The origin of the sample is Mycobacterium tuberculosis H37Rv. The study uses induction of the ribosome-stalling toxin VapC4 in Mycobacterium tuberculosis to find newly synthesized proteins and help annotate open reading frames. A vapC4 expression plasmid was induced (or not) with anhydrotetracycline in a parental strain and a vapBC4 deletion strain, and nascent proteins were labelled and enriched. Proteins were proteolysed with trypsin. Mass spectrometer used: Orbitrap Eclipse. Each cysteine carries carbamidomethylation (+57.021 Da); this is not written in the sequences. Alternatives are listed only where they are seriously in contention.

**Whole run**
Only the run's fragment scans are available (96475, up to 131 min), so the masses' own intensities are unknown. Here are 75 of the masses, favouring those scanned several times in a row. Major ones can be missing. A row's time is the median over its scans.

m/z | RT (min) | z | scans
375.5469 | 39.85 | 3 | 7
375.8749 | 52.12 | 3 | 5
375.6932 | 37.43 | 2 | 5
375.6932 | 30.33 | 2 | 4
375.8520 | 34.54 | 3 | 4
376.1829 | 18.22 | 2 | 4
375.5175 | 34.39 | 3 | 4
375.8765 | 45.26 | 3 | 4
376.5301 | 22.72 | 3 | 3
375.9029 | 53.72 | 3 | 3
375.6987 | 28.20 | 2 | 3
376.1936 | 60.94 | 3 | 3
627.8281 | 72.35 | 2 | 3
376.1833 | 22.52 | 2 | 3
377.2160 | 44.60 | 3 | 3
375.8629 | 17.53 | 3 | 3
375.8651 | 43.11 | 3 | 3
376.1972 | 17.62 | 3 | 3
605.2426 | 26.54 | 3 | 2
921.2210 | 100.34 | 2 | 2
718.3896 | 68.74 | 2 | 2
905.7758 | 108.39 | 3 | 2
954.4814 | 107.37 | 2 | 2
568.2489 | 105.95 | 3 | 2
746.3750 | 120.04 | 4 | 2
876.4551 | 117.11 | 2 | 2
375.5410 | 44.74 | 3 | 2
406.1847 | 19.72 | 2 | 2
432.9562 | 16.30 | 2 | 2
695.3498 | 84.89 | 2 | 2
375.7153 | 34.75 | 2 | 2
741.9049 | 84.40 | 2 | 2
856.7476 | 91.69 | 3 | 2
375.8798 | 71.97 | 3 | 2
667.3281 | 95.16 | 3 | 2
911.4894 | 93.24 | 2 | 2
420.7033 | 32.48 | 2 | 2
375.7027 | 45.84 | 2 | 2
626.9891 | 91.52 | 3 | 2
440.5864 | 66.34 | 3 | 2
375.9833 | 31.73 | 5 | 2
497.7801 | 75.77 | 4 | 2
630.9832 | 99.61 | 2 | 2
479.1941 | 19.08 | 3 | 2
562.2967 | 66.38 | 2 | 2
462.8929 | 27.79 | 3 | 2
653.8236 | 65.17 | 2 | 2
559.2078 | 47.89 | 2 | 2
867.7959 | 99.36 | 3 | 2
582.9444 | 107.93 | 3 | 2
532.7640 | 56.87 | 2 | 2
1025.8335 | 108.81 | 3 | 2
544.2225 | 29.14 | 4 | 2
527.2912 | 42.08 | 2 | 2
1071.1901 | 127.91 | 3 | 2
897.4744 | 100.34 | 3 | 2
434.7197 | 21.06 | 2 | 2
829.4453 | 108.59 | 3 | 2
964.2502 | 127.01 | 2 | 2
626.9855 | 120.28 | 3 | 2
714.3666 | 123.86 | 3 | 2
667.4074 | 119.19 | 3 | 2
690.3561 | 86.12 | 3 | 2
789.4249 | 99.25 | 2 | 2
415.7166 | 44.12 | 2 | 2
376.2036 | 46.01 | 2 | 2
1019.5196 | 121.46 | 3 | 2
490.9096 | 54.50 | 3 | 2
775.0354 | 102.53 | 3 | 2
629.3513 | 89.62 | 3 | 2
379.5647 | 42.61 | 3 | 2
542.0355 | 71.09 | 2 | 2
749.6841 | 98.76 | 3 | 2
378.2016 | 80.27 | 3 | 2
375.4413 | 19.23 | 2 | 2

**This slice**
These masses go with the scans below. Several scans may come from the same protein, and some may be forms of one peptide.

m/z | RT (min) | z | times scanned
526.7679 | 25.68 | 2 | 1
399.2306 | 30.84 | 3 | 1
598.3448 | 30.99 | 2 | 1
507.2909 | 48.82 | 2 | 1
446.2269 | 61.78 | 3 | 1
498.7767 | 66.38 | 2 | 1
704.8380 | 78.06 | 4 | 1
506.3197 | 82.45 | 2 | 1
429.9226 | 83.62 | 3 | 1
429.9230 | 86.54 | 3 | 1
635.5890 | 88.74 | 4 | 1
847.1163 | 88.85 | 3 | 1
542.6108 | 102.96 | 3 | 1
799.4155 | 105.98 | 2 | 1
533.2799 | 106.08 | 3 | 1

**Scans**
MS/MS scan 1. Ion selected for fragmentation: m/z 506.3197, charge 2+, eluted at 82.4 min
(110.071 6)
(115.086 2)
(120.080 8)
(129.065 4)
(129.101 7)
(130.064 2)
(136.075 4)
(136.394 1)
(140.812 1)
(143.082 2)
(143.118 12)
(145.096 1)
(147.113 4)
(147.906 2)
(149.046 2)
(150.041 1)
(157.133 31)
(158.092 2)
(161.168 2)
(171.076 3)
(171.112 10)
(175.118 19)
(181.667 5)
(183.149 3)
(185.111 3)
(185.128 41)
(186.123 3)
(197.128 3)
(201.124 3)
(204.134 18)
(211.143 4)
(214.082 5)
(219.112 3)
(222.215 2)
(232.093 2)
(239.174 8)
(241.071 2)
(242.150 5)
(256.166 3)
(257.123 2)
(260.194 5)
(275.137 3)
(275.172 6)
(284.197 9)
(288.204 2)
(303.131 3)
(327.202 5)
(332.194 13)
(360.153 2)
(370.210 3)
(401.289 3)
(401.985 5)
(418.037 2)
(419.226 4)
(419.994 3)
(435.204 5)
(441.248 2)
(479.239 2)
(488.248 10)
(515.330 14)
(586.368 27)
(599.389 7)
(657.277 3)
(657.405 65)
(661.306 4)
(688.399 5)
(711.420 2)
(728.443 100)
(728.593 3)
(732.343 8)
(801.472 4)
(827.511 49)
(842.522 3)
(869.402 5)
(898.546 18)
First choice: LAVAAANLLR - 99%
Interpreted peaks:
m/z 115.086: internal-AA-CO
m/z 143.082: internal-AA
m/z 143.118: internal-AV-CO
m/z 157.133: a2
m/z 158.092: y1-NH3
m/z 171.112: internal-AV
m/z 175.118: y1
m/z 185.128: b2
m/z 242.150: internal-AVA
m/z 257.123: internal-AAN
m/z 284.197: b3
m/z 288.204: y2
m/z 370.210: internal-AANL
m/z 401.289: y3
m/z 515.330: y4
m/z 586.368: y5
m/z 657.405: y6
m/z 711.420: y7-NH3
m/z 728.443: y7
m/z 827.511: y8
m/z 898.546: y9

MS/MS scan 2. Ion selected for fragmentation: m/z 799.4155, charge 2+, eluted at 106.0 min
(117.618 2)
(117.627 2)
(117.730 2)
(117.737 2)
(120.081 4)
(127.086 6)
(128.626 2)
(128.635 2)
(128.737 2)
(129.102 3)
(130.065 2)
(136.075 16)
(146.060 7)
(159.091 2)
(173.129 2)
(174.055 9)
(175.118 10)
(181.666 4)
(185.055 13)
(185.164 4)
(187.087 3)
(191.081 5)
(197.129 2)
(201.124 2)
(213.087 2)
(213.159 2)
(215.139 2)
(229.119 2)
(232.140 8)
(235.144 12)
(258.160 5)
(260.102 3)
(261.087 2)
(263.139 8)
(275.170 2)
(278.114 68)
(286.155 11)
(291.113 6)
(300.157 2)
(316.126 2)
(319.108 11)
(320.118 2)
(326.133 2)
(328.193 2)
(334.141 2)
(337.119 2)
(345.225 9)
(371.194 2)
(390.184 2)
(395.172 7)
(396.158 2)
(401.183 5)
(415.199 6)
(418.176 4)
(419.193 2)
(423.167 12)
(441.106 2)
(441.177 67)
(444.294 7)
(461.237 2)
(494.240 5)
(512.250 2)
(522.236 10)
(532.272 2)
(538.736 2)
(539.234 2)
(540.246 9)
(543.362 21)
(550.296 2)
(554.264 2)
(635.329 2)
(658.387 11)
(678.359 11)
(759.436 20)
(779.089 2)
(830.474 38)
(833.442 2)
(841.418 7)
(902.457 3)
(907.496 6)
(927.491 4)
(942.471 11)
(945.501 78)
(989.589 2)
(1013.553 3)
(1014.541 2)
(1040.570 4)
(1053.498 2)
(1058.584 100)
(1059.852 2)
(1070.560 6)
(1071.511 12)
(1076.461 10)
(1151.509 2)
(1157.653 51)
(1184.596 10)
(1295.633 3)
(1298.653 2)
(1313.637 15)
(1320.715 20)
First choice: SW[Trp->Kynurenin]YVIDATDVVLGR - 90%
Interpreted peaks:
m/z 136.075: imm. Y
m/z 159.091: imm. W
m/z 175.118: y1
m/z 185.164: internal-VI-CO
m/z 201.124: internal-ID-CO
m/z 213.159: internal-VI
m/z 229.119: internal-ID
m/z 232.140: y2
m/z 235.144: internal-YV-CO
m/z 260.102: b2-H2O
m/z 263.139: internal-YV
m/z 278.114: b2
m/z 300.157: internal-IDA
m/z 345.225: y3
m/z 423.167: b3-H2O
m/z 441.177: b3
m/z 444.294: y4
m/z 512.250: a4
m/z 522.236: b4-H2O
m/z 540.246: b4
m/z 543.362: y5
m/z 658.387: y6
m/z 759.436: y7
m/z 830.474: y8
m/z 927.491: y9-H2O
m/z 945.501: y9
m/z 1040.570: y10-H2O
m/z 1058.584: y10
m/z 1157.653: y11
m/z 1320.715: y12

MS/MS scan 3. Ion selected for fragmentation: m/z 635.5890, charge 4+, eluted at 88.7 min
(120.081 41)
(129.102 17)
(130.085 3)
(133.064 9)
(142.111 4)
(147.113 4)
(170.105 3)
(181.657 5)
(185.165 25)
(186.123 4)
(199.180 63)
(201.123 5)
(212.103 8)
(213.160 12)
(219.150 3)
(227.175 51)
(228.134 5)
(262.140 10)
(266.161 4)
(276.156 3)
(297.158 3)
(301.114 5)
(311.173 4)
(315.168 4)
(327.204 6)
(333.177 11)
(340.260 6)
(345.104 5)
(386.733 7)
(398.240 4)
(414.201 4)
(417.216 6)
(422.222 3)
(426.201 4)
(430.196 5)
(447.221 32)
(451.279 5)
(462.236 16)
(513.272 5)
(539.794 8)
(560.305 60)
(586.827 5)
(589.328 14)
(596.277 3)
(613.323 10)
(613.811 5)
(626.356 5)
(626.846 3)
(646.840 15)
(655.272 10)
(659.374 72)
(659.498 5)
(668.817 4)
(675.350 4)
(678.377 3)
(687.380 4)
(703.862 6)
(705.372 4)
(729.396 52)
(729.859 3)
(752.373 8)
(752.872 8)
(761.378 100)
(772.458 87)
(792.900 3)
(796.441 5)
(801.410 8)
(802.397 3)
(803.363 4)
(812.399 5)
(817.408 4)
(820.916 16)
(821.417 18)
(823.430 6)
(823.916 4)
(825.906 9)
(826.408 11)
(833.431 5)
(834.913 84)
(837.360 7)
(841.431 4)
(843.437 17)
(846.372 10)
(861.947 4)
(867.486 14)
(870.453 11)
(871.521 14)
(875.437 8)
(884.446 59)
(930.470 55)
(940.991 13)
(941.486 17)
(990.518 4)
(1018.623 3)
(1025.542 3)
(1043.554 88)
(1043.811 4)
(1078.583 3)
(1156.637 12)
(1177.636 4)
First choice: GKHKPTFAPNVDGGDFVIVINADK - 99%
Interpreted peaks:
m/z 120.081: imm. F
m/z 129.102: y1-H2O
m/z 130.085: y1-NH3
m/z 147.113: y1
m/z 185.165: internal-VI-CO
m/z 186.123: b2
m/z 212.103: internal-PN
m/z 213.160: internal-VI
m/z 228.134: internal-IN
m/z 262.140: y2
m/z 266.161: internal-KH
m/z 301.114: internal-NAD
m/z 311.173: internal-PNV
m/z 315.168: y3-H2O
m/z 327.204: internal-KPT
m/z 333.177: y3
m/z 345.104: internal-DGGD
m/z 386.733: y7++
m/z 398.240: internal-VINA
m/z 414.201: internal-INAD
m/z 417.216: internal-PTFA
m/z 426.201: internal-PNVD
m/z 430.196: y4-NH3
m/z 447.221: y4
m/z 451.279: b4
m/z 539.794: b10++
m/z 560.305: y5
m/z 589.328: b11++
m/z 646.840: b12++
m/z 659.374: y6
m/z 675.350: b13++
m/z 703.862: b14++
m/z 752.373: b15-H2O++
m/z 752.872: b15-NH3++
m/z 761.378: b15++
m/z 772.458: y7
m/z 796.441: b7
m/z 825.906: b16-H2O++
m/z 826.408: b16-H2O++ isotope
m/z 834.913: b16++
m/z 867.486: b8
m/z 871.521: y8
m/z 875.437: b17-H2O++
m/z 884.446: b17++
m/z 940.991: b18++
m/z 941.486: b18++ isotope
m/z 990.518: b19++
m/z 1078.583: b10
Looks chimeric with: ILLSNPAVWEK (2+, m/z 635.36): b2 227.175, y2 276.156, b3 340.260, y3 462.236, y6 729.396, y7 843.437, y8 930.470, y9 1043.554, y10 1156.637

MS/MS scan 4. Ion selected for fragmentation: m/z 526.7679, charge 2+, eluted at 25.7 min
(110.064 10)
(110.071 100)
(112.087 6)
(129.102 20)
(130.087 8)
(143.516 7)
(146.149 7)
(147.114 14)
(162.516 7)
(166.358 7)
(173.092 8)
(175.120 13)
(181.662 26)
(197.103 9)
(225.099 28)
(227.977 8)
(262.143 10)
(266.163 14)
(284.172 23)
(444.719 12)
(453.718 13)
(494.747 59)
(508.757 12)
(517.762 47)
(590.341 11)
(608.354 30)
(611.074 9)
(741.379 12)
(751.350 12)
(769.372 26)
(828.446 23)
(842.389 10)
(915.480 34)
First choice: HSGYPGGLHK - 99%
Interpreted peaks:
m/z 110.071: imm. H
m/z 129.102: y1-H2O
m/z 130.087: y1-NH3
m/z 147.114: y1
m/z 197.103: a2
m/z 225.099: b2
m/z 266.163: y2-H2O
m/z 284.172: y2
m/z 444.719: b9-H2O++
m/z 453.718: b9++
m/z 517.762: precursor-H2O++
m/z 608.354: y6
m/z 751.350: b8-H2O
m/z 769.372: b8
m/z 828.446: y8
m/z 915.480: y9

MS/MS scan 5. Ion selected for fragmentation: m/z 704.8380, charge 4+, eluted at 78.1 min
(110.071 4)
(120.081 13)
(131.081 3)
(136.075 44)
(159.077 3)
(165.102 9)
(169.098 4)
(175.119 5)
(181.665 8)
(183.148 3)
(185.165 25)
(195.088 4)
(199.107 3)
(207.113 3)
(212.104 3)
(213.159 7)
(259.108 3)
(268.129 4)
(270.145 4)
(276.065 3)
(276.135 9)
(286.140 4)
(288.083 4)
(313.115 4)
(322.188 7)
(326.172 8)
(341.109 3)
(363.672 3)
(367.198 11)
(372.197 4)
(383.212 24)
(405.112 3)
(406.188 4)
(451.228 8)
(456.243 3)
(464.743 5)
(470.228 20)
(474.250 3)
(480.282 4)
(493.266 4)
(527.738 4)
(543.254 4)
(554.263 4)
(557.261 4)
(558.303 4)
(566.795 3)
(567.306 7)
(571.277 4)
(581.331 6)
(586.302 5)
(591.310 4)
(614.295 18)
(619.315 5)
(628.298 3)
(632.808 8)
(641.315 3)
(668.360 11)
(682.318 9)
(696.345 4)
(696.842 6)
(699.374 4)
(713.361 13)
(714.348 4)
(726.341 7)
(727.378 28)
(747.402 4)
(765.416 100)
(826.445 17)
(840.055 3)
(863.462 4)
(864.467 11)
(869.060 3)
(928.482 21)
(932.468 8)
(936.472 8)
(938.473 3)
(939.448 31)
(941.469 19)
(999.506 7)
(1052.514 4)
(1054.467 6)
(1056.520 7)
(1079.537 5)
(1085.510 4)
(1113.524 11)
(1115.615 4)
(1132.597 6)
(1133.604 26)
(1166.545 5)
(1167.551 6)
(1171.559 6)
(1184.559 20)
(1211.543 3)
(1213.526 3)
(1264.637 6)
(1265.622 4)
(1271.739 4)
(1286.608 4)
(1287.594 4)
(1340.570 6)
First choice: VISAGRPPCPLCDEPLDPEGHICAR - 90%
Interpreted peaks:
m/z 110.071: imm. H
m/z 175.119: y1
m/z 185.165: a2
m/z 213.159: b2
m/z 406.188: y3
m/z 470.228: y8++
m/z 527.738: y9++
m/z 632.808: y11++
m/z 713.361: y6
m/z 938.473: b9
m/z 939.448: y8
m/z 1052.514: b19++
m/z 1054.467: y9
m/z 1167.551: y10

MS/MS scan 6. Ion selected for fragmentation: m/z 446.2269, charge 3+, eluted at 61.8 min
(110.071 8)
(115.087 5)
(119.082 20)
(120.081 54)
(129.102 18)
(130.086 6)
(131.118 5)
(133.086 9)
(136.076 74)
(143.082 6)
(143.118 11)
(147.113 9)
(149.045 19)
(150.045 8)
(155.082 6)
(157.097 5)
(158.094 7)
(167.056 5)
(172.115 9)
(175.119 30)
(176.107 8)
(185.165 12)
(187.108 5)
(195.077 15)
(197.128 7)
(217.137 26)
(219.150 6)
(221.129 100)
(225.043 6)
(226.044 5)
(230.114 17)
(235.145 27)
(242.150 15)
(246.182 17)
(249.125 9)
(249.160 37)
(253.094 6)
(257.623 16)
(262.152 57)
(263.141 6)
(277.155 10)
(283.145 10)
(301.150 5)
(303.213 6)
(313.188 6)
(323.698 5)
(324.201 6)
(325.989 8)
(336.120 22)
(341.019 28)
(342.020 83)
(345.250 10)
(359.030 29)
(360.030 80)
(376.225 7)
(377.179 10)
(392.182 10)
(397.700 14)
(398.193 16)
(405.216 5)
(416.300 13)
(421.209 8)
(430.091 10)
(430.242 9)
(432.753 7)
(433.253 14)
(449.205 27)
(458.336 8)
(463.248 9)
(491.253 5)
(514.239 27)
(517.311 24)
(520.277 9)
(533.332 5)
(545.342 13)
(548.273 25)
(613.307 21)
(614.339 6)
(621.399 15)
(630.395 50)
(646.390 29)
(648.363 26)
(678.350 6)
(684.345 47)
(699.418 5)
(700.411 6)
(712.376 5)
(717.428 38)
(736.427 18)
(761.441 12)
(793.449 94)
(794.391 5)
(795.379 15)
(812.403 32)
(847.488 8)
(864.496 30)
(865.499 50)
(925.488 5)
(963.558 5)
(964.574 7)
First choice: TFYLQAVHDSR - 99%
Interpreted peaks:
m/z 110.071: imm. H
m/z 120.081: imm. F
m/z 136.076: imm. Y
m/z 158.094: y1-NH3
m/z 175.119: y1
m/z 221.129: a2
m/z 249.125: b2
m/z 257.623: y4++
m/z 262.152: y2
m/z 313.188: internal-LQA
m/z 377.179: y3
m/z 397.700: y7-H2O++
m/z 398.193: y7-NH3++
m/z 405.216: internal-YLQ
m/z 463.248: y8++
m/z 514.239: y4
m/z 613.307: y5
m/z 684.345: y6
m/z 794.391: y7-H2O
m/z 795.379: y7-NH3
m/z 812.403: y7
m/z 925.488: y8
Looks chimeric with: VGDYLVVK (2+, m/z 446.76): y1 147.113, b2 157.097, y2 246.182, y3 345.250, y4 458.336, b5 548.273, y5 621.399, y6 736.427, y7 793.449

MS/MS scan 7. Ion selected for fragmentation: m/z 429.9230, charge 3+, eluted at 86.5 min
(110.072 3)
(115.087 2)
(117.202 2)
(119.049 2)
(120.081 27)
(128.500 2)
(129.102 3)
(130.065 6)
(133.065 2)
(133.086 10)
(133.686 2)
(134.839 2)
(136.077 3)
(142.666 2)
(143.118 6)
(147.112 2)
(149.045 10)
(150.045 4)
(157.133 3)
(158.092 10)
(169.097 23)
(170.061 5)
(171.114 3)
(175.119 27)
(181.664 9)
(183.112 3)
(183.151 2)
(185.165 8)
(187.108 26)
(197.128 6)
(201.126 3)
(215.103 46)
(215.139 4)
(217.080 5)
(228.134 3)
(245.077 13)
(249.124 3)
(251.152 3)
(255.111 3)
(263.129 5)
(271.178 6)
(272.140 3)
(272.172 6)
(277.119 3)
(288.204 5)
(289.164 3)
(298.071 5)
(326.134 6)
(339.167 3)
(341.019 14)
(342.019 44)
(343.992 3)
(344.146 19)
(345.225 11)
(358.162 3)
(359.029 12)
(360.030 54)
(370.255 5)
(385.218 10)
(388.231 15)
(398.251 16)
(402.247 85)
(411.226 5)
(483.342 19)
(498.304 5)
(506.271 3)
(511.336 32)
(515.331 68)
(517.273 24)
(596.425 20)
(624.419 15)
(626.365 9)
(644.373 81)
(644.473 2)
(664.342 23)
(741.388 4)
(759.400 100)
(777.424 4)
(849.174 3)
First choice: RIGALLFEVNR - 99%
Interpreted peaks:
m/z 120.081: imm. F
m/z 158.092: y1-NH3
m/z 175.119: y1
m/z 289.164: y2
m/z 370.255: a4
m/z 388.231: y3
m/z 398.251: b4
m/z 483.342: a5
m/z 511.336: b5
m/z 517.273: y4
m/z 596.425: a6
m/z 624.419: b6
m/z 664.342: y5
m/z 777.424: y6

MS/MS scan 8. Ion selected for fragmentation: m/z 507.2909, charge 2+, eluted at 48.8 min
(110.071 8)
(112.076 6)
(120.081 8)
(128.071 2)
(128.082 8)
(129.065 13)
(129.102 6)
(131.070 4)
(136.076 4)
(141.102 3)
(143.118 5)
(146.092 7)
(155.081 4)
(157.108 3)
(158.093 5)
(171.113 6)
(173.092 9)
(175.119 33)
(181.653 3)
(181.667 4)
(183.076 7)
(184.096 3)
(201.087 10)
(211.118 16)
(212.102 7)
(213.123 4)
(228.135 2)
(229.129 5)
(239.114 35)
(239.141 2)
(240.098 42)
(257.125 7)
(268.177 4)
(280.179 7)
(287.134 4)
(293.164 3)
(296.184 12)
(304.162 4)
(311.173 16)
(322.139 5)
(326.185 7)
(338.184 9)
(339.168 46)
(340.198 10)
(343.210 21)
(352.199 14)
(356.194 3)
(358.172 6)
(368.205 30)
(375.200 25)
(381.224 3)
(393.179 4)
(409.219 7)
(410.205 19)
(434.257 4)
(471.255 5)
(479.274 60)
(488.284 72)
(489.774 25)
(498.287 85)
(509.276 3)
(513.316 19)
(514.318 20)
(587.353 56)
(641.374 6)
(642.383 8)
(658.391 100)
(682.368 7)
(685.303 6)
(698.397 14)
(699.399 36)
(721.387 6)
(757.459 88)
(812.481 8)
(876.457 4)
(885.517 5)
First choice: QQVAVLAER - 99%
Interpreted peaks:
m/z 143.118: internal-VA-CO
m/z 157.108: y1-H2O
m/z 158.093: y1-NH3
m/z 171.113: internal-VA
m/z 173.092: internal-AE-CO
m/z 175.119: y1
m/z 183.076: internal-AE-H2O
m/z 201.087: internal-AE
m/z 228.135: internal-QV
m/z 229.129: a2
m/z 239.114: b2-H2O
m/z 240.098: b2-NH3
m/z 257.125: b2
m/z 287.134: y2-NH3
m/z 304.162: y2
m/z 338.184: b3-H2O
m/z 339.168: b3-NH3
m/z 356.194: b3
m/z 358.172: y3-NH3
m/z 375.200: y3
m/z 409.219: b4-H2O
m/z 410.205: b4-NH3
m/z 434.257: y8-H2O++
m/z 471.255: y4-NH3
m/z 488.284: y4
m/z 498.287: precursor-H2O++
m/z 509.276: b5-NH3
m/z 587.353: y5
m/z 658.391: y6
m/z 757.459: y7
m/z 885.517: y8

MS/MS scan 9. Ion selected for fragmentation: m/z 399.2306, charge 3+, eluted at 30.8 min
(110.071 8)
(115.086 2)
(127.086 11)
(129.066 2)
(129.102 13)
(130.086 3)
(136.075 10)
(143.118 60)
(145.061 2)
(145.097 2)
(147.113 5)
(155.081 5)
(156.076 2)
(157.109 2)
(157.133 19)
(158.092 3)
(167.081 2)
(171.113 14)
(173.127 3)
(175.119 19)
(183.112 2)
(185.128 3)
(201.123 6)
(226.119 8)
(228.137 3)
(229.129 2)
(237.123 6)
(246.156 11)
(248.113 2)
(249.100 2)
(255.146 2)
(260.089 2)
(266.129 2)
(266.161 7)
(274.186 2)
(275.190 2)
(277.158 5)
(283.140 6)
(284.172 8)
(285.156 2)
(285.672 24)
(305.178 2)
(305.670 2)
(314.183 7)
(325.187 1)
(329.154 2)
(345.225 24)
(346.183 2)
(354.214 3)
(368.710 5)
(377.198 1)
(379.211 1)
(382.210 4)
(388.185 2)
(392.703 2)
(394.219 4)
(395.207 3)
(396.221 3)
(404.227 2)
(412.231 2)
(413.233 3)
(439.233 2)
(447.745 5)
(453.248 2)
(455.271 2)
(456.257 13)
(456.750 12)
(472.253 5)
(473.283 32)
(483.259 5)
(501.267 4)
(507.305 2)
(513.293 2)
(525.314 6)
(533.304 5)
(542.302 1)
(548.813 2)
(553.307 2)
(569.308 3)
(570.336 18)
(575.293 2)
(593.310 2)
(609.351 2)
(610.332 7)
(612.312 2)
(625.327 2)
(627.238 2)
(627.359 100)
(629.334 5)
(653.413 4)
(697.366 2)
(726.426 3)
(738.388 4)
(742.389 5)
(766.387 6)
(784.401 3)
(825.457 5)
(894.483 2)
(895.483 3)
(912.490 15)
First choice: VAISGDKLQHK - 99%
Interpreted peaks:
m/z 110.071: imm. H
m/z 129.102: y1-H2O
m/z 130.086: y1-NH3
m/z 143.118: a2
m/z 147.113: y1
m/z 171.113: b2
m/z 260.089: internal-SGD
m/z 266.161: y2-H2O
m/z 284.172: y2
m/z 379.211: internal-LQH
m/z 388.185: internal-SGDK
m/z 394.219: y3-H2O
m/z 395.207: y3-NH3
m/z 404.227: y7-H2O++
m/z 412.231: y3
m/z 413.233: y7++
m/z 447.745: y8-H2O++
m/z 456.750: y8++
m/z 507.305: y4-H2O
m/z 513.293: y9++
m/z 525.314: y4
m/z 548.813: y10++
m/z 653.413: y5
m/z 825.457: y7
m/z 894.483: y8-H2O
m/z 895.483: b9-NH3
m/z 912.490: y8
Looks chimeric with: AVGPQVAR (2+, m/z 399.24): y1 175.119, y2 246.156, b4 325.187, y3 345.225, b5 453.248, y4 473.283, y5 570.336, y6 627.359, y7 726.426

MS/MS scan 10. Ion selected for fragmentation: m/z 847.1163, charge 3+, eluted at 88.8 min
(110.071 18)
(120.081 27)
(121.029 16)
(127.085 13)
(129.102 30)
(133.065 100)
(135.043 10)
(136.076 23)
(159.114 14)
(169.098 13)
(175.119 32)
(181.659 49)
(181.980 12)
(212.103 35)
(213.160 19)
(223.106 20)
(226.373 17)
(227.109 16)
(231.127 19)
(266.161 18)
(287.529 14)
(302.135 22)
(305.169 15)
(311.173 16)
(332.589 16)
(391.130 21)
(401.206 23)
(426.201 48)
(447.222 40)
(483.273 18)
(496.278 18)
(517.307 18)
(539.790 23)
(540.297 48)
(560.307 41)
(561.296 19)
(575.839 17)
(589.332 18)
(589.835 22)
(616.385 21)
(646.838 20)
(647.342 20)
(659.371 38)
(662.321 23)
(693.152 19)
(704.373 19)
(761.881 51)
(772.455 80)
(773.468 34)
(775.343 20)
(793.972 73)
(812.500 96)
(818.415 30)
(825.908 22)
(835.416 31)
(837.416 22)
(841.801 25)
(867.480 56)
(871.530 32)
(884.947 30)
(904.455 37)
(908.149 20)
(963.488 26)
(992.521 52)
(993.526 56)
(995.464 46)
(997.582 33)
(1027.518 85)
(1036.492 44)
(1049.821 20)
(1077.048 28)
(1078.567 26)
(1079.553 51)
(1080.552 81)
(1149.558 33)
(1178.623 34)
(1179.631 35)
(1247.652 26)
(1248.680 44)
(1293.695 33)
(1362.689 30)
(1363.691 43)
The same neutral mass as scan 3, in a different charge state and at about the same time. The peaks in common include scan 3's b10++, b11++, b12++, y4, y5, y6, y7 and y8.
First choice: GKHKPTFAPNVDGGDFVIVINADK - 90%
Interpreted peaks:
m/z 110.071: imm. H
m/z 120.081: imm. F
m/z 129.102: y1-H2O
m/z 169.098: b2-NH3
m/z 305.169: b3-H2O
m/z 311.173: internal-PNV
m/z 426.201: internal-PNVD
m/z 447.222: y4
m/z 539.790: b10++
m/z 560.307: y5
m/z 589.332: b11++
m/z 589.835: b11++ isotope
m/z 646.838: b12++
m/z 647.342: b12++ isotope
m/z 659.371: y6
m/z 772.455: y7
m/z 825.908: b16-H2O++
m/z 867.480: b8
m/z 871.530: y8
m/z 1078.567: b10
m/z 1247.652: y12
m/z 1362.689: y13
m/z 1363.691: y13 isotope

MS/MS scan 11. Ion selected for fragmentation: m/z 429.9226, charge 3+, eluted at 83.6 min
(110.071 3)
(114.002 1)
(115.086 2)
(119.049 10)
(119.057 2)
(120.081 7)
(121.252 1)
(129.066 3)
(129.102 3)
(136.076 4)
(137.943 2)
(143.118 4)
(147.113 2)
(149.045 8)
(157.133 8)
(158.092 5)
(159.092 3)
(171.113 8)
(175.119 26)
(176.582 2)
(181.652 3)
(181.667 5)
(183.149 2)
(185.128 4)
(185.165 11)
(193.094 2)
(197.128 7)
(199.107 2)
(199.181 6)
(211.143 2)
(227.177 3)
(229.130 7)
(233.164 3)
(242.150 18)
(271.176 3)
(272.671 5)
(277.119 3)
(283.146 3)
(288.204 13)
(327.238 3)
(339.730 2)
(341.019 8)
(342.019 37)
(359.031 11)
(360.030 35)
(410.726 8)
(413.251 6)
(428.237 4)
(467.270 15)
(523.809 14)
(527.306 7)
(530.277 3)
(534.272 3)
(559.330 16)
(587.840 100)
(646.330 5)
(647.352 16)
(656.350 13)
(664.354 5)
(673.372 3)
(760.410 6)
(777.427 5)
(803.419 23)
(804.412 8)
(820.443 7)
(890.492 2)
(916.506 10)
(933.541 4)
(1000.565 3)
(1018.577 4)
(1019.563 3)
First choice: IGALLFEVNRR - 99%
Interpreted peaks:
m/z 120.081: imm. F
m/z 129.066: internal-GA
m/z 143.118: a2
m/z 157.133: internal-AL-CO
m/z 158.092: y1-NH3
m/z 171.113: b2
m/z 175.119: y1
m/z 185.128: internal-AL
m/z 199.181: internal-LL-CO
m/z 227.177: internal-LL
m/z 242.150: b3
m/z 272.671: y4++
m/z 277.119: internal-FE
m/z 410.726: y6++
m/z 428.237: y3-NH3
m/z 467.270: y7++
m/z 523.809: y8++
m/z 527.306: y4-NH3
m/z 559.330: y9++
m/z 587.840: y10++
m/z 656.350: y5-NH3
m/z 673.372: y5
m/z 803.419: y6-NH3
m/z 820.443: y6
m/z 916.506: y7-NH3
m/z 933.541: y7

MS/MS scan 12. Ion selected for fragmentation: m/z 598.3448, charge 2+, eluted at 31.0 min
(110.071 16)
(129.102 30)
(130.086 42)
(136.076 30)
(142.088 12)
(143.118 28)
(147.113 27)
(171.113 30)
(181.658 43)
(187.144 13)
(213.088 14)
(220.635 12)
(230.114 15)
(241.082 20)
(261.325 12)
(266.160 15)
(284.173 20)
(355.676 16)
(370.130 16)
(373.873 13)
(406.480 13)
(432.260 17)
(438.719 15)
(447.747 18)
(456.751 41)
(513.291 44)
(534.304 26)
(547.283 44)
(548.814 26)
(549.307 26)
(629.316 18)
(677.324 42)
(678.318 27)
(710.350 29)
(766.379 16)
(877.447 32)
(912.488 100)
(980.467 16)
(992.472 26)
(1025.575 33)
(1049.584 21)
The same neutral mass as scan 9, at another charge and at about the same time. Shared peaks include scan 9's b2, y1, y2, y8, y8++, y9++ and y10++.
First choice: VAISGDKLQHK - 95%
Interpreted peaks:
m/z 110.071: imm. H
m/z 129.102: y1-H2O
m/z 130.086: y1-NH3
m/z 143.118: a2
m/z 147.113: y1
m/z 171.113: b2
m/z 266.160: y2-H2O
m/z 284.173: y2
m/z 456.751: y8++
m/z 513.291: y9++
m/z 548.814: y10++
m/z 912.488: y8
m/z 1025.575: y9
m/z 1049.584: b10

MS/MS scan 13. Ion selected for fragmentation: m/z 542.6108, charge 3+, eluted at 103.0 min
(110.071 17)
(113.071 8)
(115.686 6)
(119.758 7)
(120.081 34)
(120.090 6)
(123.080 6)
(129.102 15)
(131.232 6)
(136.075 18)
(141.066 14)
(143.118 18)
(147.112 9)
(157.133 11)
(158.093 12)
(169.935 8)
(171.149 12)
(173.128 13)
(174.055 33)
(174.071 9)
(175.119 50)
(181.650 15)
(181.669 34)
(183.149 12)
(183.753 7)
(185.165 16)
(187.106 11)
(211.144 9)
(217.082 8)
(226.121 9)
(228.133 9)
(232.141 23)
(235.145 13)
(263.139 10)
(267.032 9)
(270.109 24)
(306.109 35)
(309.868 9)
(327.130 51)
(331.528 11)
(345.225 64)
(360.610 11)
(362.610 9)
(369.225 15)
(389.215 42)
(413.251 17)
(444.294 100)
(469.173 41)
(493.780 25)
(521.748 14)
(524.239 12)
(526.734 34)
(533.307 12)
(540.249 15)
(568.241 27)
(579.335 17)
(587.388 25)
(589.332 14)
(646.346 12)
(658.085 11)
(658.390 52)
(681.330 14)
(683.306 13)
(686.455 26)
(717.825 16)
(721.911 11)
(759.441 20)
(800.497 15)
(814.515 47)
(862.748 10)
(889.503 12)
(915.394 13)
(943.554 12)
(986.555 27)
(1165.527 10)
Against scan 2, the neutral mass is about 27.99 Da heavier. The peaks in common include that scan's y1, y2, y3, y4, y6 and y7. Shifted by that mass: scan 2's b2 to 306.109, b3 to 469.173, b4 to 568.241.
First choice: SW[Dioxidation]YVIDATDVVLGR - 90%
Interpreted peaks:
m/z 136.075: imm. Y
m/z 158.093: y1-NH3
m/z 175.119: y1
m/z 232.141: y2
m/z 306.109: b2
m/z 345.225: y3
m/z 444.294: y4
m/z 469.173: b3
m/z 540.249: a4
m/z 568.241: b4
m/z 579.335: y11++
m/z 658.390: y6
m/z 681.330: b5
m/z 759.441: y7

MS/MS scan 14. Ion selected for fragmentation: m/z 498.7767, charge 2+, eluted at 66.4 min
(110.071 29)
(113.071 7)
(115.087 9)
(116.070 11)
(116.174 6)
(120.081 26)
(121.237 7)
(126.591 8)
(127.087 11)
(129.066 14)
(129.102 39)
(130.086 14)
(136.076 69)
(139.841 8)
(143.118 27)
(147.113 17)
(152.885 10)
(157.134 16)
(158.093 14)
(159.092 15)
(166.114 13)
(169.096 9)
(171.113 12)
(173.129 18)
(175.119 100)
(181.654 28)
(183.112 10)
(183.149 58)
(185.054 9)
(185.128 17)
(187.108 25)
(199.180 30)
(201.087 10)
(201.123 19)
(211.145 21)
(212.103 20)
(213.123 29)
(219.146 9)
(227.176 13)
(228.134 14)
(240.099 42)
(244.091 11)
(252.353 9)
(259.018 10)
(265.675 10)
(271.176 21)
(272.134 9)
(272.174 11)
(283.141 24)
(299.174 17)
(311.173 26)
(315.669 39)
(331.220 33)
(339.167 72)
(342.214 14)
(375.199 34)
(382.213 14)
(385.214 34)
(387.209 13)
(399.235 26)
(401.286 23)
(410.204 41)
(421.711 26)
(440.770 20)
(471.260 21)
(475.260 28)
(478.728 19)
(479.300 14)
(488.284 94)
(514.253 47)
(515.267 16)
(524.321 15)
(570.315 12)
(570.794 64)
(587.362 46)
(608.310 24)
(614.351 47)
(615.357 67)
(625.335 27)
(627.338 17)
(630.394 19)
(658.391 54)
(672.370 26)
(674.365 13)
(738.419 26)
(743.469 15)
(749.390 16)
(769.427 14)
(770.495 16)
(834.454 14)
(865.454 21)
Compared with scan 8, this peptide measures about 17.03 Da lighter. Recurring here: scan 8's y1, y3, y4 and y6. Moved by the same mass: scan 8's b2 to 240.099, b3 to 339.167.
First choice: [Gln->pyro-Glu]-QQVAVLAER - 99%
Interpreted peaks:
m/z 158.093: y1-NH3
m/z 175.119: y1
m/z 212.103: a2
m/z 240.099: b2
m/z 299.174: internal-QVA
m/z 311.173: a3
m/z 339.167: b3
m/z 375.199: y3
m/z 410.204: b4
m/z 471.260: y4-NH3
m/z 488.284: y4
m/z 658.391: y6

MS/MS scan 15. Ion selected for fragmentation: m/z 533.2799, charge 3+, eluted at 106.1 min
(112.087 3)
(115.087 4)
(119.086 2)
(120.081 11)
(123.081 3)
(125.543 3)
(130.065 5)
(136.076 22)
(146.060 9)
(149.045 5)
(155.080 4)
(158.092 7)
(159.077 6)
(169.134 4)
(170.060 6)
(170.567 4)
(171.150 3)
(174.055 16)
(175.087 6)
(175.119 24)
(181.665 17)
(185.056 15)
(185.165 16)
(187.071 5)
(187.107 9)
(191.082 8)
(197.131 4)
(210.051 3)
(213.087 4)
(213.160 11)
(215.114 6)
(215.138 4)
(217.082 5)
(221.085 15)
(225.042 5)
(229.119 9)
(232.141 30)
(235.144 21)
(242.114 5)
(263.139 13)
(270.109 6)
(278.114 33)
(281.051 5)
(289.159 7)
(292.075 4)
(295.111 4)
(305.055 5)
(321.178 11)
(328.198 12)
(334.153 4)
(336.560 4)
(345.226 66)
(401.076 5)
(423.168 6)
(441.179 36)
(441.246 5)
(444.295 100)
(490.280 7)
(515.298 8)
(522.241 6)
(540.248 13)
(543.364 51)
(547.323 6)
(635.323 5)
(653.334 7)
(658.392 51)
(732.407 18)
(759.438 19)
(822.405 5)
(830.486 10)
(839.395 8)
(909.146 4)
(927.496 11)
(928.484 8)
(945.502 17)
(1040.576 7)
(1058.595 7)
The same neutral mass as scan 2, at another charge and at about the same time. Shared peaks include scan 2's y3, y4, y5, y6, y7, y8, y9 and y10.
First choice: SW[Trp->Kynurenin]YVIDATDVVLGR - 90%
Interpreted peaks:
m/z 112.087: imm. R-NH3
m/z 136.076: imm. Y
m/z 158.092: y1-NH3
m/z 159.077: internal-DA-CO
m/z 175.119: y1
m/z 185.165: internal-VI-CO
m/z 187.071: internal-DA
m/z 213.160: internal-VI
m/z 215.114: y2-NH3
m/z 217.082: internal-TD
m/z 229.119: internal-ID
m/z 232.141: y2
m/z 235.144: internal-YV-CO
m/z 263.139: internal-YV
m/z 278.114: b2
m/z 328.198: y3-NH3
m/z 345.226: y3
m/z 423.168: b3-H2O
m/z 441.179: b3
m/z 444.295: y4
m/z 522.241: b4-H2O
m/z 540.248: b4
m/z 543.364: y5
m/z 635.323: b5-H2O
m/z 653.334: b5
m/z 658.392: y6
m/z 759.438: y7
m/z 830.486: y8
m/z 839.395: b7
m/z 927.496: y9-H2O
m/z 928.484: y9-NH3
m/z 945.502: y9
m/z 1040.576: y10-H2O
m/z 1058.595: y10

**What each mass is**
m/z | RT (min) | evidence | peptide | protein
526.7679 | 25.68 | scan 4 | HSGYPGGLHK | rplM
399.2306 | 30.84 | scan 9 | VAISGDKLQHK | rplM
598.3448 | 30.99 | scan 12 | VAISGDKLQHK | rplM
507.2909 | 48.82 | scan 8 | QQVAVLAER | Conserved protein (O06241)
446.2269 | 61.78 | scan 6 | TFYLQAVHDSR | Conserved protein (O06241)
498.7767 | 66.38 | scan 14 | [Gln->pyro-Glu]-QQVAVLAER | Conserved protein (O06241)
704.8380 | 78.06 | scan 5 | VISAGRPPCPLCDEPLDPEGHICAR | Conserved protein (O06241)
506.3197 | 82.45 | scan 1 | LAVAAANLLR | rplM
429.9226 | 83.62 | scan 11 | IGALLFEVNRR | Conserved protein (O06241)
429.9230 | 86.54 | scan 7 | RIGALLFEVNR | Conserved protein (O06241)
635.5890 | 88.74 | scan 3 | GKHKPTFAPNVDGGDFVIVINADK | rplM
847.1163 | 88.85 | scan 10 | GKHKPTFAPNVDGGDFVIVINADK | rplM
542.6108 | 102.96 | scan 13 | SW[Dioxidation]YVIDATDVVLGR | rplM
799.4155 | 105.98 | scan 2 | SW[Trp->Kynurenin]YVIDATDVVLGR | rplM
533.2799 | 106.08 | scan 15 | SW[Trp->Kynurenin]YVIDATDVVLGR | rplM

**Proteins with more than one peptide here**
- Scans 1, 2, 3, 4, 9, 10, 12, 13 and 15: 5 peptides of Large ribosomal subunit protein uL13 (rplM, P9WHE1). These scans cover residues 14-72 and 77-86 of its 147 residues.
- Scans 5, 6, 7, 8, 11 and 14: 5 peptides of Conserved protein (Rv2134c, O06241). These scans cover residues 26-36, 45-64 and 153-177 of its 195 residues.